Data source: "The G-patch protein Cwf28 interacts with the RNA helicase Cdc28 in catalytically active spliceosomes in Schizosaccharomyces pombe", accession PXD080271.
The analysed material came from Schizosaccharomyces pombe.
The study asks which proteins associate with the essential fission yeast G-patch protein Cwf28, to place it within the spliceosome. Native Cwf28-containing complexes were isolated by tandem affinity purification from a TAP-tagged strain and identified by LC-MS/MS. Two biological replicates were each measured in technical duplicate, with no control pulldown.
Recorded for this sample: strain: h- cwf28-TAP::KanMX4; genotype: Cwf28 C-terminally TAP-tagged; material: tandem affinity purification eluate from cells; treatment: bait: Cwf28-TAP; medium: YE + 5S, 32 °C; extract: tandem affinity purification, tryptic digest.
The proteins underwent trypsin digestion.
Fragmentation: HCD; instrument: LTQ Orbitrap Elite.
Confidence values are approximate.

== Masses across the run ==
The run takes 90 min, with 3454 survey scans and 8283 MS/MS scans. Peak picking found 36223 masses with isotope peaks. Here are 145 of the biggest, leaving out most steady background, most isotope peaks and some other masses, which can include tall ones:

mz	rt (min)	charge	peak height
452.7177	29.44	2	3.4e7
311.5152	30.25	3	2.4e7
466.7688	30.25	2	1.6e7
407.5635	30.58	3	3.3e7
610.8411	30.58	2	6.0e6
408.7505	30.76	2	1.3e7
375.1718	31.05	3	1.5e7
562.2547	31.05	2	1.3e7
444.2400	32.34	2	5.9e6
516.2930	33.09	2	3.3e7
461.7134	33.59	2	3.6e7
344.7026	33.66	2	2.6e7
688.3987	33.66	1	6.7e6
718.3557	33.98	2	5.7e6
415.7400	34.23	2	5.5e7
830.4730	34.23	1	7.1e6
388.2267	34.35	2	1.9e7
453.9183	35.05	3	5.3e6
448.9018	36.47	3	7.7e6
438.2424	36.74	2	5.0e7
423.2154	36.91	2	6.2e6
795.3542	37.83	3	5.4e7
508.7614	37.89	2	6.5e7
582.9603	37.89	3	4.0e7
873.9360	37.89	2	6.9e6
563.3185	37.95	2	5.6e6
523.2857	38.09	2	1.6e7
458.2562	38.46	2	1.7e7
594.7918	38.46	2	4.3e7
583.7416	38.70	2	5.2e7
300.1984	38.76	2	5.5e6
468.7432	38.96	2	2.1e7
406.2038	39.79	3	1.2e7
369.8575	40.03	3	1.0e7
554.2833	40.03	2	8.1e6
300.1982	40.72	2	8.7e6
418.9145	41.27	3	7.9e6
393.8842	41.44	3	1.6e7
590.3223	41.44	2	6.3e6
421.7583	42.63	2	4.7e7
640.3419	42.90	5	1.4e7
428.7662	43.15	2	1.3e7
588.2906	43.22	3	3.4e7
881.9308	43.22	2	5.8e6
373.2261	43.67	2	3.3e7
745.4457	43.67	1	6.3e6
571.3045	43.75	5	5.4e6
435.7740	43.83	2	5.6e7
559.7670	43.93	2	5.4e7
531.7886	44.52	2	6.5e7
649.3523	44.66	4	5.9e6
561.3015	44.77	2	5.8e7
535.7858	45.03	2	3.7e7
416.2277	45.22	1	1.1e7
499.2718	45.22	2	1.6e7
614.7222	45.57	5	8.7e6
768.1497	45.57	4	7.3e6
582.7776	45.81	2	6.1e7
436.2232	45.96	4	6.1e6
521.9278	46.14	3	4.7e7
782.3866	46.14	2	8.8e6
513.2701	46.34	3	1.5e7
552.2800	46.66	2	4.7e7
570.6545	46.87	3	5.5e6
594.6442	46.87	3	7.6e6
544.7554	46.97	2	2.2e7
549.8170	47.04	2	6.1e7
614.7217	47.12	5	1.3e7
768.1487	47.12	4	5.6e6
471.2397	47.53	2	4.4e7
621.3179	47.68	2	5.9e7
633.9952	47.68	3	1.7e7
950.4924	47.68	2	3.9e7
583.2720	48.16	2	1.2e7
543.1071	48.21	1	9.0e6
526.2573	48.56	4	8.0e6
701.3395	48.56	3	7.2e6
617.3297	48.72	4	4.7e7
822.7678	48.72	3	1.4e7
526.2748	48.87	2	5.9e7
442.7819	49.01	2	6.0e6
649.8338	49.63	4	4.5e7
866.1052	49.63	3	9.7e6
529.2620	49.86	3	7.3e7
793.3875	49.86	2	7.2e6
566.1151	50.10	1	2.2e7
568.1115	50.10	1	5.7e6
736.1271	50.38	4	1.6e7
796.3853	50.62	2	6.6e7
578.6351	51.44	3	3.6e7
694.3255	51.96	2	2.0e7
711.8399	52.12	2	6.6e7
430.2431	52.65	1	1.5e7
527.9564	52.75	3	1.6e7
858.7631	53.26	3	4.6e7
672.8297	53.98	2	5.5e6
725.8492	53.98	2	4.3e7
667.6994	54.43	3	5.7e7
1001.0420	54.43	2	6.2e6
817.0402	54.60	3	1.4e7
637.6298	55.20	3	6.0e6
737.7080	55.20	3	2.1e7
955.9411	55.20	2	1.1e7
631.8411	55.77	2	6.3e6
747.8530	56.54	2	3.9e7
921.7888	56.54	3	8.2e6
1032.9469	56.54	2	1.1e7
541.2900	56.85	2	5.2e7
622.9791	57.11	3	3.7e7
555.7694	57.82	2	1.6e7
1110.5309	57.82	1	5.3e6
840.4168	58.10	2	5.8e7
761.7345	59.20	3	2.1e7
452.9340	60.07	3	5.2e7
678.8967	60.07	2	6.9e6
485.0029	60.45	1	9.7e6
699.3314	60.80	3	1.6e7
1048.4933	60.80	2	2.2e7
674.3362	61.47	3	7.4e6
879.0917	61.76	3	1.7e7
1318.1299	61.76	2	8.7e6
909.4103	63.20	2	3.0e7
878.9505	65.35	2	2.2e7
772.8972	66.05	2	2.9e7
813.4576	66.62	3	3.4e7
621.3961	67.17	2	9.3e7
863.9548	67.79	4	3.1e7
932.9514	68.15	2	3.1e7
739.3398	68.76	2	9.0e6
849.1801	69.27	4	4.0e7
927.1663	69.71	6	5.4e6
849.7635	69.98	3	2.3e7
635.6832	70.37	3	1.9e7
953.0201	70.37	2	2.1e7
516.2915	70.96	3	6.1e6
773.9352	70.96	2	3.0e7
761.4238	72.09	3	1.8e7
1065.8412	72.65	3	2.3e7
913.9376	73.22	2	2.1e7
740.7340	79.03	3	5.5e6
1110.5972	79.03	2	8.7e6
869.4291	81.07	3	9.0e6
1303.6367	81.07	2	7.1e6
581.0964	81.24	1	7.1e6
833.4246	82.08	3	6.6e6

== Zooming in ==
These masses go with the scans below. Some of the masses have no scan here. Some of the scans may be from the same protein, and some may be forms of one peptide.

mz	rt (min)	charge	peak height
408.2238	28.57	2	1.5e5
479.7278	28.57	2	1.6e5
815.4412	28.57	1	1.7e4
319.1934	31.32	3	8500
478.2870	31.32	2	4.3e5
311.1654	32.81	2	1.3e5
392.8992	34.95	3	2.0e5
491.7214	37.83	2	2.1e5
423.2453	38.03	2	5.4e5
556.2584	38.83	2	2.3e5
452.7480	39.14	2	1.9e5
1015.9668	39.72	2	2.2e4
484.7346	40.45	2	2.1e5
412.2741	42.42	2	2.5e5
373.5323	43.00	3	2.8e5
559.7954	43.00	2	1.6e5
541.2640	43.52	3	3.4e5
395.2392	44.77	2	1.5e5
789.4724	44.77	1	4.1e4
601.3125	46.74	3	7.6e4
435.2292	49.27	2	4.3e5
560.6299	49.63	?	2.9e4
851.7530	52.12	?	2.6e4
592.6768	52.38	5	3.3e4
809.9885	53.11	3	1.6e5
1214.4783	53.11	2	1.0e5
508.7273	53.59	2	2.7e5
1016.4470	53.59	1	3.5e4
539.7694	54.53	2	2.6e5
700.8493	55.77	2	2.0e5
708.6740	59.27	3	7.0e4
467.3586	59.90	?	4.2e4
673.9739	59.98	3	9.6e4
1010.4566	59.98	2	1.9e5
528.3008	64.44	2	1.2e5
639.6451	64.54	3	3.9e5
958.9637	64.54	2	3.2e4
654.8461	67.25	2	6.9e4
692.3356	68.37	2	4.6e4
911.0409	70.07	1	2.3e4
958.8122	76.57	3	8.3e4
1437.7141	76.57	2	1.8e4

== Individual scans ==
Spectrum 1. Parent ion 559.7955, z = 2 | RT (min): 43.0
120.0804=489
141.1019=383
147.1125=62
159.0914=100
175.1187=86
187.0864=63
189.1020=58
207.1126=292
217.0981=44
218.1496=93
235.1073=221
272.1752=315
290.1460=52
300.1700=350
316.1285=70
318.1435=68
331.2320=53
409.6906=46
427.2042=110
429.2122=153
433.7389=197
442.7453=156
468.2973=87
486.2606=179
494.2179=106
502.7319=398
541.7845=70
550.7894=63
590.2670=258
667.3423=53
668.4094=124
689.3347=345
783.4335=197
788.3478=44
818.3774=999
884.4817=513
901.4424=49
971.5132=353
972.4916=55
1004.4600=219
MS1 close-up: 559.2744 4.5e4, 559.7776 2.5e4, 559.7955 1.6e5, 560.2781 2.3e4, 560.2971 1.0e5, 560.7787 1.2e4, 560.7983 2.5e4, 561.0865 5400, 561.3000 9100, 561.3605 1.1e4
Fragment assignments: 147.1125 = y1 | 218.1496 = y2 | 331.2320 = y3 | 468.2973 = y4 | 668.4094 = y6 | 783.4335 = y7 | 884.4817 = y8 | 442.7453 = y8 2+ | 971.5132 = y9 | 486.2606 = y9 2+ | 235.1073 = b2 | 901.4424 = b8 | 433.7389 = y8-H2O 2+ | 217.0981 = b2-H2O | 318.1435 = b3-H2O | 207.1126 = a2 | 550.7894 = precursor-H2O 2+ | 120.0804 = imm F
Candidates:
- FSTDSLHIAK	secure, 99%
From: Pre-mRNA-splicing factor cwf3 (cwf3, Q9P7R9)

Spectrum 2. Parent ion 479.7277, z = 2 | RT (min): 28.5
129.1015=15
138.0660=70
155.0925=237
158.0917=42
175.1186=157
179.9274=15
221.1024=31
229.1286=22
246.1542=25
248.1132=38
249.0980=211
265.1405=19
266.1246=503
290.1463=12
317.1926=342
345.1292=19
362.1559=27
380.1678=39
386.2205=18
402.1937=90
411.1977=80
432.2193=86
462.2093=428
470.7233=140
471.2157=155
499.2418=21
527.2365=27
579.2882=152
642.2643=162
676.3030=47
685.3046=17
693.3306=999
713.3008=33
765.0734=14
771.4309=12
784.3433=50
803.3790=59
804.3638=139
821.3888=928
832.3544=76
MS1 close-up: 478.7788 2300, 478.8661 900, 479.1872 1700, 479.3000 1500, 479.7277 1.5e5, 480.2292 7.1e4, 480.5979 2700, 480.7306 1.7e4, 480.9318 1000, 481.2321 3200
Fragment assignments: 175.1186 = y1 | 246.1542 = y2 | 317.1926 = y3 | 432.2193 = y4 | 579.2882 = y5 | 290.1463 = y5 2+ | 693.3306 = y6 | 821.3888 = y7 | 411.1977 = y7 2+ | 266.1246 = b2 | 380.1678 = b3 | 527.2365 = b4 | 642.2643 = b5 | 713.3008 = b6 | 784.3433 = b7 | 158.0917 = y1-NH3 | 229.1286 = y2-NH3 | 676.3030 = y6-NH3 | 803.3790 = y7-H2O | 804.3638 = y7-NH3 | 402.1937 = y7-H2O 2+ | 248.1132 = b2-H2O | 249.0980 = b2-NH3 | 362.1559 = b3-H2O | 499.2418 = a4 | 685.3046 = a6 | 470.7233 = precursor-H2O 2+ | 471.2157 = precursor-NH3 2+
Candidates:
- HQNFDAAR	secure, 99%
From: Pre-mRNA-splicing factor cwf3 (cwf3, Q9P7R9)

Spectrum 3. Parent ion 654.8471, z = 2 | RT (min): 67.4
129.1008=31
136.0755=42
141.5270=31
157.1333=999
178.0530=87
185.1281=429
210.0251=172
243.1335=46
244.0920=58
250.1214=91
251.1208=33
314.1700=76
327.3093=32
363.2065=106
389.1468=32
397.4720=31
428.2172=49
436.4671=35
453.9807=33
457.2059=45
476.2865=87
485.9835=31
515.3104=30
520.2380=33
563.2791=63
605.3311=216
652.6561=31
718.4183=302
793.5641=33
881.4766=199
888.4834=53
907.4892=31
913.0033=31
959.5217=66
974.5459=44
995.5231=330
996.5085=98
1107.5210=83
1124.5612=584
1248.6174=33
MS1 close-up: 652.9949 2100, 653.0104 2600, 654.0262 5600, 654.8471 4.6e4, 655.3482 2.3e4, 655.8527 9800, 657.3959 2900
Fragment assignments: 250.1214 = y2 | 363.2065 = y3 | 476.2865 = y4 | 605.3311 = y5 | 718.4183 = y6 | 881.4766 = y7 | 995.5231 = y8 | 1124.5612 = y9 | 185.1281 = b2 | 314.1700 = b3 | 428.2172 = b4 | 129.1008 = y1-H2O | 157.1333 = a2 | 243.1335 = internal IE | 244.0920 = internal EN | 520.2380 = internal IENY | 136.0755 = imm Y
Candidates:
- AIENYIEILCK	secure, 99%
From: Pre-mRNA-splicing factor cwf3 (cwf3, Q9P7R9)

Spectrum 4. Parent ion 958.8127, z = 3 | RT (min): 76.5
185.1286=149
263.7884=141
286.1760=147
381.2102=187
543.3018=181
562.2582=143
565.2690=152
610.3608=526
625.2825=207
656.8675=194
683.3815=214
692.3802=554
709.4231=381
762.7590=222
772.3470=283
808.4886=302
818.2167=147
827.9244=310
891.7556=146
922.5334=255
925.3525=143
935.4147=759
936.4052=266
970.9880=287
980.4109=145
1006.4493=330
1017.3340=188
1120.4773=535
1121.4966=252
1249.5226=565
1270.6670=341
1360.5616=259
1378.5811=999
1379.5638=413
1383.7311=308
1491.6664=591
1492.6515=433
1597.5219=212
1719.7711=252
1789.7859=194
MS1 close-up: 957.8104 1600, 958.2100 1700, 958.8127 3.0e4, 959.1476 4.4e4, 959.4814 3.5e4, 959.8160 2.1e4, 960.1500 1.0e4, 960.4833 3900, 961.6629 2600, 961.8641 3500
Fragment assignments: 381.2102 = y3 | 625.2825 = y5 | 772.3470 = y6 | 935.4147 = y7 | 1006.4493 = y8 | 1120.4773 = y9 | 1249.5226 = y10 | 1378.5811 = y11 | 1491.6664 = y12 | 185.1286 = b2 | 286.1760 = b3 | 610.3608 = b6 | 709.4231 = b7 | 808.4886 = b8 | 922.5334 = b9 | 1270.6670 = b12 | 1360.5616 = y11-H2O
Candidates:
- IATPQVVVNYANLLEENAYFEDSFK	secure, 99%
From: Pre-mRNA-splicing factor cwf3 (cwf3, Q9P7R9)

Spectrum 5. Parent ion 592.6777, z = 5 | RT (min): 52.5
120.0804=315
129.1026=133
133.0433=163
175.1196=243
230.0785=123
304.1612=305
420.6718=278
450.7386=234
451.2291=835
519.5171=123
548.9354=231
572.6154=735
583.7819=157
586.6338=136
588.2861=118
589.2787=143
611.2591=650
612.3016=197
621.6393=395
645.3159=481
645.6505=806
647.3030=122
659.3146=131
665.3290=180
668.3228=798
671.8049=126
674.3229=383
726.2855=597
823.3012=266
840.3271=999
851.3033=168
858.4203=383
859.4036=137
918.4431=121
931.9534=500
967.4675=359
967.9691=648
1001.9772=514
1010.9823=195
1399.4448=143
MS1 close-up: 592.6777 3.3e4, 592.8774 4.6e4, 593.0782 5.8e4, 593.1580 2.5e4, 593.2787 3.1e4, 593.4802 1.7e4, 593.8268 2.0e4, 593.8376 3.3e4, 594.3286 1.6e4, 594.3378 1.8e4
Fragment assignments: 175.1196 = y1 | 304.1612 = y2 | 451.2291 = y3 | 611.2591 = y4 | 726.2855 = y5 | 840.3271 = y6 | 420.6718 = y6 2+ | 450.7386 = b8 2+ | 548.9354 = b14 3+ | 858.4203 = b15 2+ | 572.6154 = b15 3+ | 931.9534 = b16 2+ | 621.6393 = b16 3+ | 967.4675 = b17 2+ | 645.3159 = b17 3+ | 1010.9823 = b18 2+ | 674.3229 = b18 3+ | 823.3012 = y6-NH3 | 1001.9772 = b18-H2O 2+ | 589.2787 = precursor-NH3 5+ | 230.0785 = internal ND | 120.0804 = imm F | 133.0433 = imm C(cam) | 645.6505 = b17 3+ iso1 | 967.9691 = b17 2+ iso1
Candidates:
- VAHVEHLNPYFHAEAFASVNDC[+57.0215]FER	secure, 99%
From: Pre-mRNA-splicing factor cwf3 (cwf3, Q9P7R9)

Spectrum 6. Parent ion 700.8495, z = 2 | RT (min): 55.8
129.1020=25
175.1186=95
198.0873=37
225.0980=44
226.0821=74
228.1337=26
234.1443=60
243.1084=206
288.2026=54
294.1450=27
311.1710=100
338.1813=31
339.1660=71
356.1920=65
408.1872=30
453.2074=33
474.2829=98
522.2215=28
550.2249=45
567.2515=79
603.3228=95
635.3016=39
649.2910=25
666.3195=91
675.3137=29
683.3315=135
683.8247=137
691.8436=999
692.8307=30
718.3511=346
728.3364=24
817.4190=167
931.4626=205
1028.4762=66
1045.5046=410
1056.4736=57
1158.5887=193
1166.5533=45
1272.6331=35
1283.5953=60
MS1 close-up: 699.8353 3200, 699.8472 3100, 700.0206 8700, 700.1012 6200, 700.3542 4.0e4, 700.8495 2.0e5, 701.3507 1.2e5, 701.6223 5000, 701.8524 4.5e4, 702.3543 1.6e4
Fragment assignments: 175.1186 = y1 | 288.2026 = y2 | 474.2829 = y3 | 603.3228 = y4 | 718.3511 = y5 | 817.4190 = y6 | 931.4626 = y7 | 1045.5046 = y8 | 1158.5887 = y9 | 1272.6331 = y10 | 243.1084 = b2 | 356.1920 = b3 | 1028.4762 = y8-NH3 | 225.0980 = b2-H2O | 226.0821 = b2-NH3 | 338.1813 = b3-H2O | 339.1660 = b3-NH3 | 453.2074 = b4-NH3 | 567.2515 = b5-NH3 | 666.3195 = b6-NH3 | 691.8436 = precursor-H2O 2+ | 228.1337 = internal NI
Candidates:
- QNINNVDEWLR	secure, 99%
From: Pre-mRNA-splicing factor cwf3 (cwf3, Q9P7R9)

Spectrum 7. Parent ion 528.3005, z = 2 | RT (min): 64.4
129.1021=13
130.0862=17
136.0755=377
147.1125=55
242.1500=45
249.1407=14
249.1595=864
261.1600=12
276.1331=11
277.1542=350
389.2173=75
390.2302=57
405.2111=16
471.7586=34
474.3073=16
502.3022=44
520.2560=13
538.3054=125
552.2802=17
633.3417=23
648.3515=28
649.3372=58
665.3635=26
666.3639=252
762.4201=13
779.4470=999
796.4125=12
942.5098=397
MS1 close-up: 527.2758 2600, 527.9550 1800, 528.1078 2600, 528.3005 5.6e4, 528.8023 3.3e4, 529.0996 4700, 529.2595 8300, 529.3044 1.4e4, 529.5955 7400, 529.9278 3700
Fragment assignments: 147.1125 = y1 | 538.3054 = y4 | 666.3639 = y5 | 779.4470 = y6 | 390.2302 = y6 2+ | 942.5098 = y7 | 471.7586 = y7 2+ | 277.1542 = b2 | 665.3635 = b5 | 129.1021 = y1-H2O | 130.0862 = y1-NH3 | 649.3372 = y5-NH3 | 762.4201 = y6-NH3 | 249.1595 = a2 | 242.1500 = internal LQ | 261.1600 = internal FL | 276.1331 = internal QF | 389.2173 = internal LQF | 405.2111 = internal YLQ | 502.3022 = internal LQFL | 520.2560 = internal QFLM | 552.2802 = internal YLQF | 136.0755 = imm Y
Candidates:
- LYLQFLMK	secure, 99%
From: Pre-mRNA-splicing factor cwf3 (cwf3, Q9P7R9)

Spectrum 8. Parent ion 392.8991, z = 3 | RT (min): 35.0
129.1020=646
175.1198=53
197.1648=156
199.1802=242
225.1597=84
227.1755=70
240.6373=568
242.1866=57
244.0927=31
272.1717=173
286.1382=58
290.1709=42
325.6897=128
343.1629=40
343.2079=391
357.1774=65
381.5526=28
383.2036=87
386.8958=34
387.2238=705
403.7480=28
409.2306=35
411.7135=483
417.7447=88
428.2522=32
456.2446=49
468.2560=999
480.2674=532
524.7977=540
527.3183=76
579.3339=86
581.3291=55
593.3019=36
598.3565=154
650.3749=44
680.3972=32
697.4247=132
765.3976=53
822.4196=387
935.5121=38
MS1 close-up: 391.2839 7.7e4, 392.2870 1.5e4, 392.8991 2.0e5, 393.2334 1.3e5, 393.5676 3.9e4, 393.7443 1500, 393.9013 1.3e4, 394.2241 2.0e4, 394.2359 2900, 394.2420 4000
Fragment assignments: 175.1198 = y1 | 272.1717 = y2 | 343.2079 = y3 | 480.2674 = y4 | 240.6373 = y4 2+ | 579.3339 = y5 | 290.1709 = y5 2+ | 650.3749 = y6 | 325.6897 = y6 2+ | 765.3976 = y7 | 383.2036 = y7 2+ | 822.4196 = y8 | 411.7135 = y8 2+ | 935.5121 = y9 | 468.2560 = y9 2+ | 524.7977 = y10 2+ | 242.1866 = b2 | 527.3183 = b5 | 598.3565 = b6 | 697.4247 = b7 | 417.7447 = b8 2+ | 225.1597 = b2-NH3 | 581.3291 = b6-NH3 | 680.3972 = b7-NH3 | 409.2306 = b8-NH3 2+ | 386.8958 = precursor-H2O 3+ | 387.2238 = precursor-NH3 3+ | 199.1802 = internal LI-CO | 227.1755 = internal LI | 244.0927 = internal GDA | 286.1382 = internal IGD | 343.1629 = internal GDAV | 357.1774 = internal IGDA
Candidates:
- KLIGDAVHAPR	secure, 99%
From: Pre-mRNA-splicing factor cwf3 (cwf3, Q9P7R9)

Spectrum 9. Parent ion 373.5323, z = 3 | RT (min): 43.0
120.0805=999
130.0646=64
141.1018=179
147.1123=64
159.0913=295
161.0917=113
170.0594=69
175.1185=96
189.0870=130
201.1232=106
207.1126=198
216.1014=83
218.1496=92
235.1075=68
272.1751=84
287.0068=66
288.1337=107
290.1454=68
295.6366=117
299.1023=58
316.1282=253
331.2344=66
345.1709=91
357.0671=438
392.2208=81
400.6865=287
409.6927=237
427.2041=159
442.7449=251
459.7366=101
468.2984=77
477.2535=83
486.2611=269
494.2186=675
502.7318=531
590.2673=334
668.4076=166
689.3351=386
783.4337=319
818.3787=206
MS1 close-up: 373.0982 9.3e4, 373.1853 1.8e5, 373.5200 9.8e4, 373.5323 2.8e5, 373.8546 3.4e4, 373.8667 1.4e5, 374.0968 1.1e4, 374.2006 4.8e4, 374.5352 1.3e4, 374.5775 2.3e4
Same neutral mass as scan 1, at another charge and at about the same time. Shared peaks include that scan's b2, y1, y2, y3, y6, y7, y8 2+ and y9 2+.
Fragment assignments: 147.1123 = y1 | 218.1496 = y2 | 331.2344 = y3 | 668.4076 = y6 | 783.4337 = y7 | 392.2208 = y7 2+ | 442.7449 = y8 2+ | 486.2611 = y9 2+ | 235.1075 = b2 | 201.1232 = y2-NH3 | 477.2535 = y9-H2O 2+ | 207.1126 = a2 | 120.0805 = imm F
Candidates:
- FSTDSLHIAK	secure, 99%
From: Pre-mRNA-splicing factor cwf3 (cwf3, Q9P7R9)

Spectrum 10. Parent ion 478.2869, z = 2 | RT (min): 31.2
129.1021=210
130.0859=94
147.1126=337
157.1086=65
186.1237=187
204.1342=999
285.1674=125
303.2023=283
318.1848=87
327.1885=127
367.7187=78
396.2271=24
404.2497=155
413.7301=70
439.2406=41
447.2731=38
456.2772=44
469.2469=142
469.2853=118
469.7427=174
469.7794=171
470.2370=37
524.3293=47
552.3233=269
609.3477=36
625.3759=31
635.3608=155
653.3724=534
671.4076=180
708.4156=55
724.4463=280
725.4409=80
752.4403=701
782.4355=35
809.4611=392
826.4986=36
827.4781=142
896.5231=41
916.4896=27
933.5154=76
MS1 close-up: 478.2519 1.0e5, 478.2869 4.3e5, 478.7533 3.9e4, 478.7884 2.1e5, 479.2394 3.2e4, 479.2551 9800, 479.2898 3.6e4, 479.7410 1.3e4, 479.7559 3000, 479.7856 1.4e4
Fragment assignments: 147.1126 = y1 | 204.1342 = y2 | 303.2023 = y3 | 404.2497 = y4 | 671.4076 = y7 | 285.1674 = b2 | 439.2406 = b4 | 552.3233 = b5 | 653.3724 = b6 | 327.1885 = b6 2+ | 752.4403 = b7 | 809.4611 = b8 | 129.1021 = y1-H2O | 130.0859 = y1-NH3 | 186.1237 = y2-H2O | 782.4355 = y8-NH3 | 635.3608 = b6-H2O | 318.1848 = b6-H2O 2+ | 367.7187 = b7-H2O 2+ | 396.2271 = b8-H2O 2+ | 524.3293 = a5 | 625.3759 = a6 | 724.4463 = a7 | 469.2853 = precursor-H2O 2+
Candidates:
- RQPGITVGK	secure, 99%
From: Pre-mRNA-splicing factor ini1 (ini1, Q9UTB8)

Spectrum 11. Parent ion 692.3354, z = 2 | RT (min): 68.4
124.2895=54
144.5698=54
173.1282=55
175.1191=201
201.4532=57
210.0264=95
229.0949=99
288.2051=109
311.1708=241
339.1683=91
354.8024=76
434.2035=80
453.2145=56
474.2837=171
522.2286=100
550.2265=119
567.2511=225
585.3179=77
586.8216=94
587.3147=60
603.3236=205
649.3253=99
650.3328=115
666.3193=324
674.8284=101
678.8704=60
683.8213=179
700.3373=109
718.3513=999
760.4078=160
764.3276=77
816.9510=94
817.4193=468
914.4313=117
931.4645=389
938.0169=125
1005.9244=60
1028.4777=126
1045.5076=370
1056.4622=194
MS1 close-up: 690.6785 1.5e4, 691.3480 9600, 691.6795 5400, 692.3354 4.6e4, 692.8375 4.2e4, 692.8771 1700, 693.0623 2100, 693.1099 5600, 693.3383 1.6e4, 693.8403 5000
Against scan 6, this peptide measures about 17.03 Da lighter. Recurring here: that scan's y1, y2, y3, y4, y5, y6, y7 and y8. Shifted by that mass: scan 6's b3 to 339.1683.
Fragment assignments: 175.1191 = y1 | 288.2051 = y2 | 474.2837 = y3 | 603.3236 = y4 | 718.3513 = y5 | 817.4193 = y6 | 931.4645 = y7 | 1045.5076 = y8 | 339.1683 = b3 | 453.2145 = b4 | 567.2511 = b5 | 666.3193 = b6 | 585.3179 = y4-H2O | 700.3373 = y5-H2O | 914.4313 = y7-NH3 | 1028.4777 = y8-NH3 | 550.2265 = b5-NH3 | 764.3276 = b7-NH3 | 311.1708 = a3 | 683.8213 = precursor-NH3 2+ | 229.0949 = internal NN
Candidates:
- [-17.0265]-QNINNVDEWLR	secure, 99%
From: Pre-mRNA-splicing factor cwf3 (cwf3, Q9P7R9)

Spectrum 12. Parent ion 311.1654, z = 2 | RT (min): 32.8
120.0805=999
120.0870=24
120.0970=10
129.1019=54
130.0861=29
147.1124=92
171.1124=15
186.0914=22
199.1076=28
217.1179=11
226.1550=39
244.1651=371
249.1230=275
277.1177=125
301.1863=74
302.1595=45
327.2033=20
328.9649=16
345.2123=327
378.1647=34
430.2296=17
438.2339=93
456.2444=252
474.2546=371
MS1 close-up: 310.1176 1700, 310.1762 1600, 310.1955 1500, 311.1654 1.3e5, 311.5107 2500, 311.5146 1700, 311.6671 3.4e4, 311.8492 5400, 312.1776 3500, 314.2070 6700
Fragment assignments: no assignments
Candidates: none found

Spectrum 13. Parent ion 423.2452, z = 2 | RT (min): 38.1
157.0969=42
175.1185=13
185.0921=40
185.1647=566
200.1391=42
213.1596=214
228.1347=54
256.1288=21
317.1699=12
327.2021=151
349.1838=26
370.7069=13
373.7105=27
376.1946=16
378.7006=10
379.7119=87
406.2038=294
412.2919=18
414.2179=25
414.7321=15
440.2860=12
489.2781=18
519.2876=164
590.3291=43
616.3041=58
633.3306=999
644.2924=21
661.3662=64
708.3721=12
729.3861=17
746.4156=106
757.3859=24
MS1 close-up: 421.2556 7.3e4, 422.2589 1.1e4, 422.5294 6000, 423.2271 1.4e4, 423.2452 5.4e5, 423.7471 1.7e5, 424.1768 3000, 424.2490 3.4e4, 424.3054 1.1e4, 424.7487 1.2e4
Fragment assignments: 175.1185 = y1 | 349.1838 = y3 | 406.2038 = y4 | 519.2876 = y5 | 633.3306 = y6 | 317.1699 = y6 2+ | 746.4156 = y7 | 373.7105 = y7 2+ | 213.1596 = b2 | 327.2021 = b3 | 440.2860 = b4 | 616.3041 = y6-NH3 | 729.3861 = y7-NH3 | 185.1647 = a2 | 412.2919 = a4 | 414.7321 = precursor-NH3 2+ | 200.1391 = internal IN-CO | 228.1347 = internal IN
Candidates:
- VINLGSSR	secure, 99%
From: Pre-mRNA-splicing factor ini1 (ini1, Q9UTB8)

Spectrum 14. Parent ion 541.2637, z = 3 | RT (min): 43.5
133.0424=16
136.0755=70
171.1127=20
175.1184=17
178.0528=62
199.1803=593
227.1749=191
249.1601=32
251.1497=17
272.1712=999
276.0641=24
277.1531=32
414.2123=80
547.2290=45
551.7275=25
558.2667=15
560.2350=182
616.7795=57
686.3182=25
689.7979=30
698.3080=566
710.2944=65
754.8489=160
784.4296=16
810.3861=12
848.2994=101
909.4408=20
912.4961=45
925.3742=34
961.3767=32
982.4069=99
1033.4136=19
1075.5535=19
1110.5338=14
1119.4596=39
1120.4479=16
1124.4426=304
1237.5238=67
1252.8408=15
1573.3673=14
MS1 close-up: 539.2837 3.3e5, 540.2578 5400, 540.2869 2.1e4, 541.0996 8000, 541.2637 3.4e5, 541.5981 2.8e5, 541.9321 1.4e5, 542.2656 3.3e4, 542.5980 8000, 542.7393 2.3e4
Fragment assignments: 175.1184 = y1 | 272.1712 = y2 | 547.2290 = y4 | 710.2944 = y5 | 925.3742 = y7 | 982.4069 = y8 | 1119.4596 = y9 | 560.2350 = y9 2+ | 616.7795 = y10 2+ | 698.3080 = y11 2+ | 754.8489 = y12 2+ | 227.1749 = b2 | 784.4296 = b7 | 912.4961 = b8 | 1075.5535 = b9 | 689.7979 = y11-NH3 2+ | 199.1803 = a2 | 249.1601 = internal IY-CO | 251.1497 = internal IH | 276.0641 = internal C[+57.0215]D | 277.1531 = internal IY | 414.2123 = internal YIH | 133.0424 = imm C(cam) | 136.0755 = imm Y
Candidates:
- LIYIHGSQYC[+57.0215]DPR	secure, 99%
From: Pre-mRNA-splicing factor cwf3 (cwf3, Q9P7R9)

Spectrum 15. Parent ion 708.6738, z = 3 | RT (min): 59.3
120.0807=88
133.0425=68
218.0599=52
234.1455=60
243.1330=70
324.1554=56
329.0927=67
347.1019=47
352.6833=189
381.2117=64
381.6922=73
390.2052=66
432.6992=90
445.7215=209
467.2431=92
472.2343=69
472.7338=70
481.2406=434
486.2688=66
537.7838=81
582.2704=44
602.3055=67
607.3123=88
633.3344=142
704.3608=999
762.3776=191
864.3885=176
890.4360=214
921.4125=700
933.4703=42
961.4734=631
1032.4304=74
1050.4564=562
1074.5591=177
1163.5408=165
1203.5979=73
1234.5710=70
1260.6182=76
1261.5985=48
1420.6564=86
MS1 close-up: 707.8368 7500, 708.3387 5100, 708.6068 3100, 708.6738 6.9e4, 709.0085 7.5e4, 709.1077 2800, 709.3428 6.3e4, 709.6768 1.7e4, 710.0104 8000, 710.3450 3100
Fragment assignments: 234.1455 = y2 | 381.2117 = y3 | 607.3123 = y5 | 704.3608 = y6 | 352.6833 = y6 2+ | 864.3885 = y7 | 432.6992 = y7 2+ | 921.4125 = y8 | 1050.4564 = y9 | 1163.5408 = y10 | 582.2704 = y10 2+ | 1234.5710 = y11 | 486.2688 = b4 | 633.3344 = b5 | 762.3776 = b6 | 381.6922 = b6 2+ | 890.4360 = b7 | 445.7215 = b7 2+ | 961.4734 = b8 | 481.2406 = b8 2+ | 1074.5591 = b9 | 537.7838 = b9 2+ | 1203.5979 = b10 | 602.3055 = b10 2+ | 1260.6182 = b11 | 1420.6564 = b12 | 472.2343 = b8-H2O 2+ | 218.0599 = internal GC[+57.0215] | 243.1330 = internal LE | 324.1554 = internal PPE | 329.0927 = internal EGC[+57.0215]-H2O | 347.1019 = internal EGC[+57.0215] | 390.2052 = internal LFE | 120.0807 = imm F | 133.0425 = imm C(cam) | 472.7338 = b8-H2O 2+ iso1
Candidates:
- TRDLFEQALEGC[+57.0215]PPEFSK	secure, 99%
From: Pre-mRNA-splicing factor cwf3 (cwf3, Q9P7R9)

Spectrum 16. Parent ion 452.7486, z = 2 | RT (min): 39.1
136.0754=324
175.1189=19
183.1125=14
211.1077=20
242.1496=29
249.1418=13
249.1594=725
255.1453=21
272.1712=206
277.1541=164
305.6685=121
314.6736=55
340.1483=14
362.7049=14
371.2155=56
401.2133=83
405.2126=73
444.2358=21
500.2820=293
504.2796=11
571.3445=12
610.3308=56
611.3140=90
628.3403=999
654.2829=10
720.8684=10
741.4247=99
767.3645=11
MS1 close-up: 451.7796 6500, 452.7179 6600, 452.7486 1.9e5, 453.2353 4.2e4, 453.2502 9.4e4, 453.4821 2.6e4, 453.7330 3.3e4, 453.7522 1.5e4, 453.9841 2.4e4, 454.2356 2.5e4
Fragment assignments: 175.1189 = y1 | 272.1712 = y2 | 401.2133 = y3 | 500.2820 = y4 | 628.3403 = y5 | 314.6736 = y5 2+ | 741.4247 = y6 | 371.2155 = y6 2+ | 277.1541 = b2 | 405.2126 = b3 | 504.2796 = b4 | 255.1453 = y2-NH3 | 610.3308 = y5-H2O | 611.3140 = y5-NH3 | 305.6685 = y5-H2O 2+ | 362.7049 = y6-NH3 2+ | 249.1594 = a2 | 444.2358 = precursor-NH3 2+ | 242.1496 = internal IQ | 136.0754 = imm Y
Candidates:
- YIQVEPR	secure, 99%
From: Pre-mRNA-splicing factor cwf3 (cwf3, Q9P7R9)

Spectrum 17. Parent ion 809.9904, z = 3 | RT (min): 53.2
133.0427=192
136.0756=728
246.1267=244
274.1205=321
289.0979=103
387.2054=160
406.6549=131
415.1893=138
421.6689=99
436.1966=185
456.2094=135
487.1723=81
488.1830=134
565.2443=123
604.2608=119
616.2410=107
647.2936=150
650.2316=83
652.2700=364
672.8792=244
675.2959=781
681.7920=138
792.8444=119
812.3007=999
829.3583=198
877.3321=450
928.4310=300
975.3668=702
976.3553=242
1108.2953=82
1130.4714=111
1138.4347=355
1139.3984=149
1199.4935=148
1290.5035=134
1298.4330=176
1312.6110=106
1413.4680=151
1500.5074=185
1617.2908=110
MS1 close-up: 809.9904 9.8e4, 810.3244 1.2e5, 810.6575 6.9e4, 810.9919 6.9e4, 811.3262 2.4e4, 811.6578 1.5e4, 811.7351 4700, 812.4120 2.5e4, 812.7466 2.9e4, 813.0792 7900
Fragment assignments: 436.1966 = y3 | 565.2443 = y4 | 652.2700 = y5 | 812.3007 = y6 | 406.6549 = y6 2+ | 975.3668 = y7 | 488.1830 = y7 2+ | 1138.4347 = y8 | 1413.4680 = y10 | 1500.5074 = y11 | 877.3321 = y14 2+ | 274.1205 = b2 | 387.2054 = b3 | 604.2608 = b5 | 675.2959 = b6 | 829.3583 = b8 | 928.4310 = b9 | 1290.5035 = b12 | 133.0427 = a1 | 246.1267 = a2 | 289.0979 = internal C[+57.0215]GA | 456.2094 = internal PGVSD | 616.2410 = internal PGVSDC[+57.0215] | 136.0756 = imm Y
Candidates:
- C[+57.0215]IIC[+57.0215]GAPGVSDC[+57.0215]YYC[+57.0215]SEC[+57.0215]TR	secure, 99%
From: Pre-mRNA-splicing factor ini1 (ini1, Q9UTB8)

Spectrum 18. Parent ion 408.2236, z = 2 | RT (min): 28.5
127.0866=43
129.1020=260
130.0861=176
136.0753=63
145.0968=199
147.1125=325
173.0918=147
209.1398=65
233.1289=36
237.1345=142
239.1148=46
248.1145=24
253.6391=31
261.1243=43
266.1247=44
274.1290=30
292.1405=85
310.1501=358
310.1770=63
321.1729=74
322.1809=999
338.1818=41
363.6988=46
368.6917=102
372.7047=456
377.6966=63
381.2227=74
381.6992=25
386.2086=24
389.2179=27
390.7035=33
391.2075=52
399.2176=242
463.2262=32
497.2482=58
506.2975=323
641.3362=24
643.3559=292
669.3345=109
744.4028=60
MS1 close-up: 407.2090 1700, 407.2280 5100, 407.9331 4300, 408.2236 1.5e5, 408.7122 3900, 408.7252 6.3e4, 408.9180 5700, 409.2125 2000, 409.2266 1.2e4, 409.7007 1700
Fragment assignments: 147.1125 = y1 | 310.1770 = y2 | 506.2975 = y4 | 643.3559 = y5 | 322.1809 = y5 2+ | 744.4028 = y6 | 372.7047 = y6 2+ | 173.0918 = b2 | 310.1501 = b3 | 253.6391 = b5 2+ | 669.3345 = b6 | 129.1020 = y1-H2O | 130.0861 = y1-NH3 | 389.2179 = y3-H2O | 363.6988 = y6-H2O 2+ | 292.1405 = b3-H2O | 391.2075 = b4-H2O | 145.0968 = a2 | 641.3362 = a6 | 399.2176 = precursor-H2O 2+ | 209.1398 = internal HV-CO | 233.1289 = internal PY-CO | 237.1345 = internal HV | 239.1148 = internal TH | 261.1243 = internal PY | 338.1818 = internal THV | 497.2482 = internal HVPY | 136.0753 = imm Y
Candidates:
- ATHVPYK	probable, 95%
From: Pre-mRNA-splicing factor cwf3 (cwf3, Q9P7R9)

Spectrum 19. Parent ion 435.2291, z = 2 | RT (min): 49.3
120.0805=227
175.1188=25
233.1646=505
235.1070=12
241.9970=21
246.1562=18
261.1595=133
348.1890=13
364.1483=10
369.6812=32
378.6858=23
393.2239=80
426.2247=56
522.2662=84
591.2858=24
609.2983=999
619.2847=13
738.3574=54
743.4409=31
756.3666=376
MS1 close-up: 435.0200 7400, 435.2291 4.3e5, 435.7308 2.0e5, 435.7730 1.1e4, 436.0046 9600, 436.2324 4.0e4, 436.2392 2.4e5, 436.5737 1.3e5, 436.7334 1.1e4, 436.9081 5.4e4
Fragment assignments: 175.1188 = y1 | 246.1562 = y2 | 393.2239 = y3 | 522.2662 = y4 | 609.2983 = y5 | 756.3666 = y6 | 378.6858 = y6 2+ | 261.1595 = b2 | 348.1890 = b3 | 591.2858 = y5-H2O | 738.3574 = y6-H2O | 369.6812 = y6-H2O 2+ | 233.1646 = a2 | 426.2247 = precursor-H2O 2+ | 235.1070 = internal FS | 364.1483 = internal FSE | 120.0805 = imm F
Candidates:
- LFSEFAR	secure, 99%
From: Pre-mRNA-splicing factor cwf3 (cwf3, Q9P7R9)

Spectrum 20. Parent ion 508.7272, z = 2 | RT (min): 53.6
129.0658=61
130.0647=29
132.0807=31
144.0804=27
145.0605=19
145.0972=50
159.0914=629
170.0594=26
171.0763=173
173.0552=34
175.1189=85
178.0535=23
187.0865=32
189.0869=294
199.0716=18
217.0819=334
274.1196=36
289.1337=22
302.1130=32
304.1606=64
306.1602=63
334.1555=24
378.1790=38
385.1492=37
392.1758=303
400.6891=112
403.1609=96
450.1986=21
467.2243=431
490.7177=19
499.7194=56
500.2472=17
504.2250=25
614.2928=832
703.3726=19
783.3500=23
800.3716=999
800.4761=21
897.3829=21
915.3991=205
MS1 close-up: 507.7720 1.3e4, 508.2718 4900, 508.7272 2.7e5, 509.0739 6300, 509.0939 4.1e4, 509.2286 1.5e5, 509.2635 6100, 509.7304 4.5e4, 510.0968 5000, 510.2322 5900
Fragment assignments: 175.1189 = y1 | 304.1606 = y2 | 467.2243 = y3 | 614.2928 = y4 | 800.3716 = y5 | 400.6891 = y5 2+ | 915.3991 = y6 | 217.0819 = b2 | 403.1609 = b3 | 450.1986 = y3-NH3 | 783.3500 = y5-NH3 | 392.1758 = y5-NH3 2+ | 897.3829 = y6-H2O | 199.0716 = b2-H2O | 385.1492 = b3-H2O | 189.0869 = a2 | 499.7194 = precursor-H2O 2+ | 274.1196 = internal DW-CO | 302.1130 = internal DW | 306.1602 = internal WF-CO | 334.1555 = internal WF | 159.0914 = imm W
Candidates:
- TDWFYER	secure, 99%
From: Pre-mRNA-splicing factor ini1 (ini1, Q9UTB8)

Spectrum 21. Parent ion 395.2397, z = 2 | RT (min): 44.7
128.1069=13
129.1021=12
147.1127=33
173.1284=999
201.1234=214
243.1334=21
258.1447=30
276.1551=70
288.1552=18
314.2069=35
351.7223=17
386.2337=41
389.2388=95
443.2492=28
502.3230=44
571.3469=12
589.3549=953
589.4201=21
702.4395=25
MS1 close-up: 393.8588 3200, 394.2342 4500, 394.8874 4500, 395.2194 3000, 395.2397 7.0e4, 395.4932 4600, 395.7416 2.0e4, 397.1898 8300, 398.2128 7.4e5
Fragment assignments: 147.1127 = y1 | 276.1551 = y2 | 389.2388 = y3 | 502.3230 = y4 | 589.3549 = y5 | 702.4395 = y6 | 351.7223 = y6 2+ | 201.1234 = b2 | 288.1552 = b3 | 129.1021 = y1-H2O | 258.1447 = y2-H2O | 571.3469 = y5-H2O | 173.1284 = a2 | 386.2337 = precursor-H2O 2+ | 243.1334 = internal LE | 314.2069 = internal ISI | 443.2492 = internal SILE
Candidates:
- SISILEK	secure, 99%
From: Pre-mRNA-splicing factor cwf3 (cwf3, Q9P7R9) (or a close relative)

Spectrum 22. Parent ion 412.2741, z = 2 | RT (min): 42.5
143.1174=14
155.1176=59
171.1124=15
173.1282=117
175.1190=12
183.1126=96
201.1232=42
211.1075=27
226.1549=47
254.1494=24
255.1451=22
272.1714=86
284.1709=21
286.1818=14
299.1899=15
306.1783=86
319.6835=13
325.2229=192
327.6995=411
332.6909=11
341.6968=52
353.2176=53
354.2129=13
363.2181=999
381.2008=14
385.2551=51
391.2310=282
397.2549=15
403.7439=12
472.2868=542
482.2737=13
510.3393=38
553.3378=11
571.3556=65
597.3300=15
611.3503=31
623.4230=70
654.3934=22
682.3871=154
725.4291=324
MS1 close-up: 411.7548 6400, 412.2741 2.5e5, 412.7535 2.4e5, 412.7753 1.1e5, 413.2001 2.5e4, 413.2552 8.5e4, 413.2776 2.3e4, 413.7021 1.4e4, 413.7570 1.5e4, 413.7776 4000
Fragment assignments: 284.1709 = y2 | 397.2549 = y3 | 510.3393 = y4 | 623.4230 = y5 | 201.1232 = b2 | 183.1126 = b2-H2O | 173.1282 = a2
Candidates:
- SLILLHK	probable, 90%
From: Pre-mRNA-splicing factor cwf3 (cwf3, Q9P7R9)

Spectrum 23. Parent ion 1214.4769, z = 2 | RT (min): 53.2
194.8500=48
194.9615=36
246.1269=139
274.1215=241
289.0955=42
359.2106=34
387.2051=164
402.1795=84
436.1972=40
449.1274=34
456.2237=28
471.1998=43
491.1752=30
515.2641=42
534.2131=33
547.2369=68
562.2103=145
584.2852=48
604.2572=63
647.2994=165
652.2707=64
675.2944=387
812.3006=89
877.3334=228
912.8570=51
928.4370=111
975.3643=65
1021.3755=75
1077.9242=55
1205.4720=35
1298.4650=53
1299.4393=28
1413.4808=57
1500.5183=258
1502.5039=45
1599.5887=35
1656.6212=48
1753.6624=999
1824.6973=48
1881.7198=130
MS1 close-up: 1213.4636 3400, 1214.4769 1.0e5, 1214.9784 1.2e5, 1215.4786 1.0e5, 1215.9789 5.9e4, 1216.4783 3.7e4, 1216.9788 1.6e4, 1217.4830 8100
The same neutral mass as scan 17, at another charge and at about the same time. Shared peaks include scan 17's b9, y3, y5, y6, y7, y10, y11 and y14 2+.
Fragment assignments: 436.1972 = y3 | 652.2707 = y5 | 812.3006 = y6 | 975.3643 = y7 | 1298.4650 = y9 | 1413.4808 = y10 | 1500.5183 = y11 | 1599.5887 = y12 | 1656.6212 = y13 | 1753.6624 = y14 | 877.3334 = y14 2+ | 1824.6973 = y15 | 912.8570 = y15 2+ | 1881.7198 = y16 | 1021.3755 = y17 2+ | 1077.9242 = y18 2+ | 274.1215 = b2 | 387.2051 = b3 | 547.2369 = b4 | 604.2572 = b5 | 675.2944 = b6 | 928.4370 = b9 | 246.1269 = a2 | 359.2106 = a3 | 647.2994 = a6 | 1205.4720 = precursor-H2O 2+ | 289.0955 = internal C[+57.0215]GA | 402.1795 = internal IC[+57.0215]GA
Candidates:
- C[+57.0215]IIC[+57.0215]GAPGVSDC[+57.0215]YYC[+57.0215]SEC[+57.0215]TR	secure, 99%
From: Pre-mRNA-splicing factor ini1 (ini1, Q9UTB8)

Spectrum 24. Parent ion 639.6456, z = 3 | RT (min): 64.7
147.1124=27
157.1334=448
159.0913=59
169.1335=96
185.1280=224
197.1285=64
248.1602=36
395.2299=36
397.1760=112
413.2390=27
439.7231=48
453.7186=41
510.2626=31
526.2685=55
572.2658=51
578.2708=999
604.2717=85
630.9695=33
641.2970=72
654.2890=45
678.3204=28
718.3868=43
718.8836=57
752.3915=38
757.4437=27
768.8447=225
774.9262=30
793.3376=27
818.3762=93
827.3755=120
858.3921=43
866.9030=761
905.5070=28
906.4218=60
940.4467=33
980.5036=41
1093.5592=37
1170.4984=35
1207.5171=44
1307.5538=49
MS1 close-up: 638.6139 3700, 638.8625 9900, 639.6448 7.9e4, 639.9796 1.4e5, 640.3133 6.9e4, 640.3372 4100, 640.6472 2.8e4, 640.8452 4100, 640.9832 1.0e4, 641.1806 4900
Fragment assignments: 147.1124 = y1 | 248.1602 = y2 | 395.2299 = y3 | 526.2685 = y4 | 641.2970 = y5 | 827.3755 = y6 | 654.2890 = y10 2+ | 768.8447 = y12 2+ | 818.3762 = y13 2+ | 866.9030 = y14 2+ | 578.2708 = y14 3+ | 185.1280 = b2 | 858.3921 = y14-NH3 2+ | 157.1334 = a2 | 169.1335 = internal PV-CO | 197.1285 = internal PV | 678.3204 = internal PVTQHD | 159.0913 = imm W
Candidates:
- ALPVTQHDDIWDMFTK	secure, 99%
From: Pre-mRNA-splicing factor cwf3 (cwf3, Q9P7R9)

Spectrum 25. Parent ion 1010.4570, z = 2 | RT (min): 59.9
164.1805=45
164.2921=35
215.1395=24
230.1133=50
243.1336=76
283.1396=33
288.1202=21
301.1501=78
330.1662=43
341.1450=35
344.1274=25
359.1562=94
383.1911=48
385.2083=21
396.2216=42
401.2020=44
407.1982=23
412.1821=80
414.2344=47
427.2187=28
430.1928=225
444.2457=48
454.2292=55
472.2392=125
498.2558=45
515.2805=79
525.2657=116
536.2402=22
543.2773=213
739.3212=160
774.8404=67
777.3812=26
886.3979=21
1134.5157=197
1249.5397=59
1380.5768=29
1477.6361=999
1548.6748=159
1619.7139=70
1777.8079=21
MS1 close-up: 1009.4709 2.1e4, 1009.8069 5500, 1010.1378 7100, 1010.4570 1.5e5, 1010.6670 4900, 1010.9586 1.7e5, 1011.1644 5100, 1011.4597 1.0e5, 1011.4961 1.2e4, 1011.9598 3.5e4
Fragment assignments: 407.1982 = y3 | 536.2402 = y4 | 777.3812 = y6 | 1134.5157 = y9 | 1249.5397 = y10 | 1380.5768 = y11 | 1477.6361 = y12 | 739.3212 = y12 2+ | 1548.6748 = y13 | 774.8404 = y13 2+ | 1619.7139 = y14 | 243.1336 = b2 | 330.1662 = b3 | 401.2020 = b4 | 472.2392 = b5 | 543.2773 = b6 | 886.3979 = b9 | 383.1911 = b4-H2O | 454.2292 = b5-H2O | 525.2657 = b6-H2O | 215.1395 = a2 | 444.2457 = a5 | 515.2805 = a6 | 230.1133 = internal SAA | 288.1202 = internal ESA | 301.1501 = internal SAAA | 344.1274 = internal PMD | 359.1562 = internal ESAA
Candidates:
- IESAAAPMDPMEQLEMEK	secure, 99%
From: Pre-mRNA-splicing factor cwf3 (cwf3, Q9P7R9)

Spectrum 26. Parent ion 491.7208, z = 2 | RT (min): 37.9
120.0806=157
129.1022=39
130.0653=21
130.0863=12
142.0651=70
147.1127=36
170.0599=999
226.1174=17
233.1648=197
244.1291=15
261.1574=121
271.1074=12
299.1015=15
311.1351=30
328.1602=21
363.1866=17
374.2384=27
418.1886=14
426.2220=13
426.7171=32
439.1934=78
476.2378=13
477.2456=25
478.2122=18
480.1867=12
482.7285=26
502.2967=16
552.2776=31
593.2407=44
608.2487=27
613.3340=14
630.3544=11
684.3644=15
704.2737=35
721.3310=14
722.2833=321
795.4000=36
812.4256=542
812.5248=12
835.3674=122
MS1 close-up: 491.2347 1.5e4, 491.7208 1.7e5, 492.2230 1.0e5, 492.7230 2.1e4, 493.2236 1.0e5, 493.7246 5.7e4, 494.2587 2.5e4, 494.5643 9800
Fragment assignments: 147.1127 = y1 | 363.1866 = y3 | 478.2122 = y4 | 593.2407 = y5 | 722.2833 = y6 | 835.3674 = y7 | 418.1886 = y7 2+ | 261.1574 = b2 | 129.1022 = y1-H2O | 130.0863 = y1-NH3 | 704.2737 = y6-H2O | 233.1648 = a2 | 120.0806 = imm F
Candidates:
- FLEDDSEK	secure, 99%
From: Pre-mRNA-splicing factor cwf3 (cwf3, Q9P7R9) (or a close relative)

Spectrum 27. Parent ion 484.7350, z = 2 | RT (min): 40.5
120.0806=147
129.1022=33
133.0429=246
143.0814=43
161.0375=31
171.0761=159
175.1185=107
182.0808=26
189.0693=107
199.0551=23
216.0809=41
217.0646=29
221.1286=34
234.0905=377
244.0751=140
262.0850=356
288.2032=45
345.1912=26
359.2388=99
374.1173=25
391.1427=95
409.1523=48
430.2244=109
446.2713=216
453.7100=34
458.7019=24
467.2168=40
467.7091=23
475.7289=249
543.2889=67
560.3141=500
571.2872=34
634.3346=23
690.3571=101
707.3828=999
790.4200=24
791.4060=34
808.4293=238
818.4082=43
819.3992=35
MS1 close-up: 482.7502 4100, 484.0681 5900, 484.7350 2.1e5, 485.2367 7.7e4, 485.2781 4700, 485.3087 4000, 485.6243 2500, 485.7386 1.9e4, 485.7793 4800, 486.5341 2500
Fragment assignments: 175.1185 = y1 | 288.2032 = y2 | 359.2388 = y3 | 446.2713 = y4 | 560.3141 = y5 | 707.3828 = y6 | 808.4293 = y7 | 262.0850 = b2 | 409.1523 = b3 | 543.2889 = y5-NH3 | 690.3571 = y6-NH3 | 345.1912 = y6-H2O 2+ | 790.4200 = y7-H2O | 791.4060 = y7-NH3 | 244.0751 = b2-H2O | 391.1427 = b3-H2O | 133.0429 = a1 | 234.0905 = a2 | 475.7289 = precursor-H2O 2+ | 120.0806 = imm F
Candidates:
- C[+57.0215]TFNSALR	secure, 99%
From: Pre-mRNA-splicing factor cwf3 (cwf3, Q9P7R9)

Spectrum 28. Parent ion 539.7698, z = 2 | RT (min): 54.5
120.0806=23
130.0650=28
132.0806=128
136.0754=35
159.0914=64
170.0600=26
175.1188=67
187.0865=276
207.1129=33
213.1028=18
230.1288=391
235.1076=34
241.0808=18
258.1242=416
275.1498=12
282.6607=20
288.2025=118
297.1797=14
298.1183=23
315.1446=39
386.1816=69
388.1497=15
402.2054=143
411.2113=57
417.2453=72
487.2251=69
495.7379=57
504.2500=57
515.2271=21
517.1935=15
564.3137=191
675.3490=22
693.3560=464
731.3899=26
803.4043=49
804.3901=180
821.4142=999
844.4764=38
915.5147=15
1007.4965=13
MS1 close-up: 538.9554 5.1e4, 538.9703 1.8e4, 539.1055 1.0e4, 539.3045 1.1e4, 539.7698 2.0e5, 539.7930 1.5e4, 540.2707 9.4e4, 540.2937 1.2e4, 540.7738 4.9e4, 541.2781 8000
Fragment assignments: 175.1188 = y1 | 288.2025 = y2 | 417.2453 = y3 | 564.3137 = y4 | 282.6607 = y4 2+ | 693.3560 = y5 | 821.4142 = y6 | 411.2113 = y6 2+ | 1007.4965 = y7 | 504.2500 = y7 2+ | 258.1242 = b2 | 386.1816 = b3 | 515.2271 = b4 | 675.3490 = y5-H2O | 803.4043 = y6-H2O | 804.3901 = y6-NH3 | 402.2054 = y6-H2O 2+ | 495.7379 = y7-NH3 2+ | 230.1288 = a2 | 315.1446 = internal WQ | 120.0806 = imm F | 159.0914 = imm W
Candidates:
- AWQEFEIR	secure, 99%
From: Pre-mRNA-splicing factor cwf3 (cwf3, Q9P7R9)

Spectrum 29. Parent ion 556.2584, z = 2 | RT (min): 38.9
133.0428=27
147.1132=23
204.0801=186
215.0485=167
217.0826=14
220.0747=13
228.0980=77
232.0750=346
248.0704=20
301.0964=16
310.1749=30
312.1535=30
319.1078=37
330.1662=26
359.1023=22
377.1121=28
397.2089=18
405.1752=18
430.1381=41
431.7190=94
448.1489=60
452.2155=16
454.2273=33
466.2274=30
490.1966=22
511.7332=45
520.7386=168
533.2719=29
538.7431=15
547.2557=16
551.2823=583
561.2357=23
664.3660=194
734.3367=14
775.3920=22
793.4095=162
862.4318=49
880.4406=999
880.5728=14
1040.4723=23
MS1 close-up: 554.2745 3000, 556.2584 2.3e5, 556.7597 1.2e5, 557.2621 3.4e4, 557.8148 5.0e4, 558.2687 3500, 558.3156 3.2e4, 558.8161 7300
Fragment assignments: 147.1132 = y1 | 310.1749 = y2 | 397.2089 = y3 | 454.2273 = y4 | 551.2823 = y5 | 664.3660 = y6 | 793.4095 = y7 | 880.4406 = y8 | 1040.4723 = y9 | 520.7386 = y9 2+ | 232.0750 = b2 | 319.1078 = b3 | 448.1489 = b4 | 561.2357 = b5 | 533.2719 = y5-H2O | 775.3920 = y7-H2O | 862.4318 = y8-H2O | 431.7190 = y8-H2O 2+ | 511.7332 = y9-H2O 2+ | 301.0964 = b3-H2O | 430.1381 = b4-H2O | 204.0801 = a2 | 547.2557 = precursor-H2O 2+ | 217.0826 = internal SE | 220.0747 = internal C[+57.0215]S-CO | 248.0704 = internal C[+57.0215]S | 312.1535 = internal SEL-H2O | 330.1662 = internal SEL | 359.1023 = internal C[+57.0215]SE-H2O | 377.1121 = internal C[+57.0215]SE | 405.1752 = internal PGSY | 490.1966 = internal C[+57.0215]SEL | 133.0428 = imm C(cam)
Candidates:
- AC[+57.0215]SELPGSYK	secure, 99%
From: Pre-mRNA-splicing factor cwf3 (cwf3, Q9P7R9)

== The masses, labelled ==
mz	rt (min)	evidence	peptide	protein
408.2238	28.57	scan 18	ATHVPYK	cwf3
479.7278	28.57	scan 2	HQNFDAAR	cwf3
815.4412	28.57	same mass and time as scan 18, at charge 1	ATHVPYK	cwf3
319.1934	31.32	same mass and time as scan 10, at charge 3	RQPGITVGK	ini1
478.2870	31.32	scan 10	RQPGITVGK	ini1
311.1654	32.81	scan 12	unknown	-
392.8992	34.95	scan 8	KLIGDAVHAPR	cwf3
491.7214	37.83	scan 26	FLEDDSEK	cwf3 (or a close relative)
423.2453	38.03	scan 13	VINLGSSR	ini1
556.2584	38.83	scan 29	AC[+57.0215]SELPGSYK	cwf3
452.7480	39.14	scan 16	YIQVEPR	cwf3
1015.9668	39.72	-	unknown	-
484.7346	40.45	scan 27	C[+57.0215]TFNSALR	cwf3
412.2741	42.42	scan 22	SLILLHK	cwf3
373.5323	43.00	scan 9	FSTDSLHIAK	cwf3
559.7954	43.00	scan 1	FSTDSLHIAK	cwf3
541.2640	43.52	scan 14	LIYIHGSQYC[+57.0215]DPR	cwf3
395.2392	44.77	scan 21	SISILEK	cwf3 (or a close relative)
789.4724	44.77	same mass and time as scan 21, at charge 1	SISILEK	cwf3 (or a close relative)
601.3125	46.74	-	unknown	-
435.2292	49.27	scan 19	LFSEFAR	cwf3
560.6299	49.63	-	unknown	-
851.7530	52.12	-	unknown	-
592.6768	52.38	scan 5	VAHVEHLNPYFHAEAFASVNDC[+57.0215]FER	cwf3
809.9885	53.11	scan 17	C[+57.0215]IIC[+57.0215]GAPGVSDC[+57.0215]YYC[+57.0215]SEC[+57.0215]TR	ini1
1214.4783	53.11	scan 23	C[+57.0215]IIC[+57.0215]GAPGVSDC[+57.0215]YYC[+57.0215]SEC[+57.0215]TR	ini1
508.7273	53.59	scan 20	TDWFYER	ini1
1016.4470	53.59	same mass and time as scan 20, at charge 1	TDWFYER	ini1
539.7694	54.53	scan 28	AWQEFEIR	cwf3
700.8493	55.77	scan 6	QNINNVDEWLR	cwf3
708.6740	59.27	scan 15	TRDLFEQALEGC[+57.0215]PPEFSK	cwf3
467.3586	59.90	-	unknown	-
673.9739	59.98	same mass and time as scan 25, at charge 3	IESAAAPMDPMEQLEMEK	cwf3
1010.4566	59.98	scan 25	IESAAAPMDPMEQLEMEK	cwf3
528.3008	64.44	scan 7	LYLQFLMK	cwf3
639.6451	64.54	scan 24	ALPVTQHDDIWDMFTK	cwf3
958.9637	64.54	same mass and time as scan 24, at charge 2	ALPVTQHDDIWDMFTK	cwf3
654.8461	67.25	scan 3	AIENYIEILCK	cwf3
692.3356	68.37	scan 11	[-17.0265]-QNINNVDEWLR	cwf3
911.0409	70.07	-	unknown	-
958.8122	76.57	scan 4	IATPQVVVNYANLLEENAYFEDSFK	cwf3
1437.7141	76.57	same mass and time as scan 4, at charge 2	IATPQVVVNYANLLEENAYFEDSFK	cwf3

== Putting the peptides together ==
- Scans 1, 2, 3, 4, 5, 6, 7, 8, 9, 11, 14, 15, 16, 18, 19, 21, 22, 24, 25, 26, 27, 28 and 29: 21 peptides of Pre-mRNA-splicing factor cwf3 (cwf3, Q9P7R9). These scans cover residues 57-66, 76-107, 114-121, 130-153, 170-187, 347-357, 361-368, 392-398, 416-422, 441-459, 511-535, 572-589, 608-614, 682-694, 702-709, 731-740 and 745-762 of its 790 residues. 2 of the peptides could also come from a close relative.
- Scans 10, 13, 17, 20 and 23: 4 peptides of Pre-mRNA-splicing factor ini1 (ini1, Q9UTB8). These scans cover residues 13-21, 58-77 and 88-102 of its 117 residues.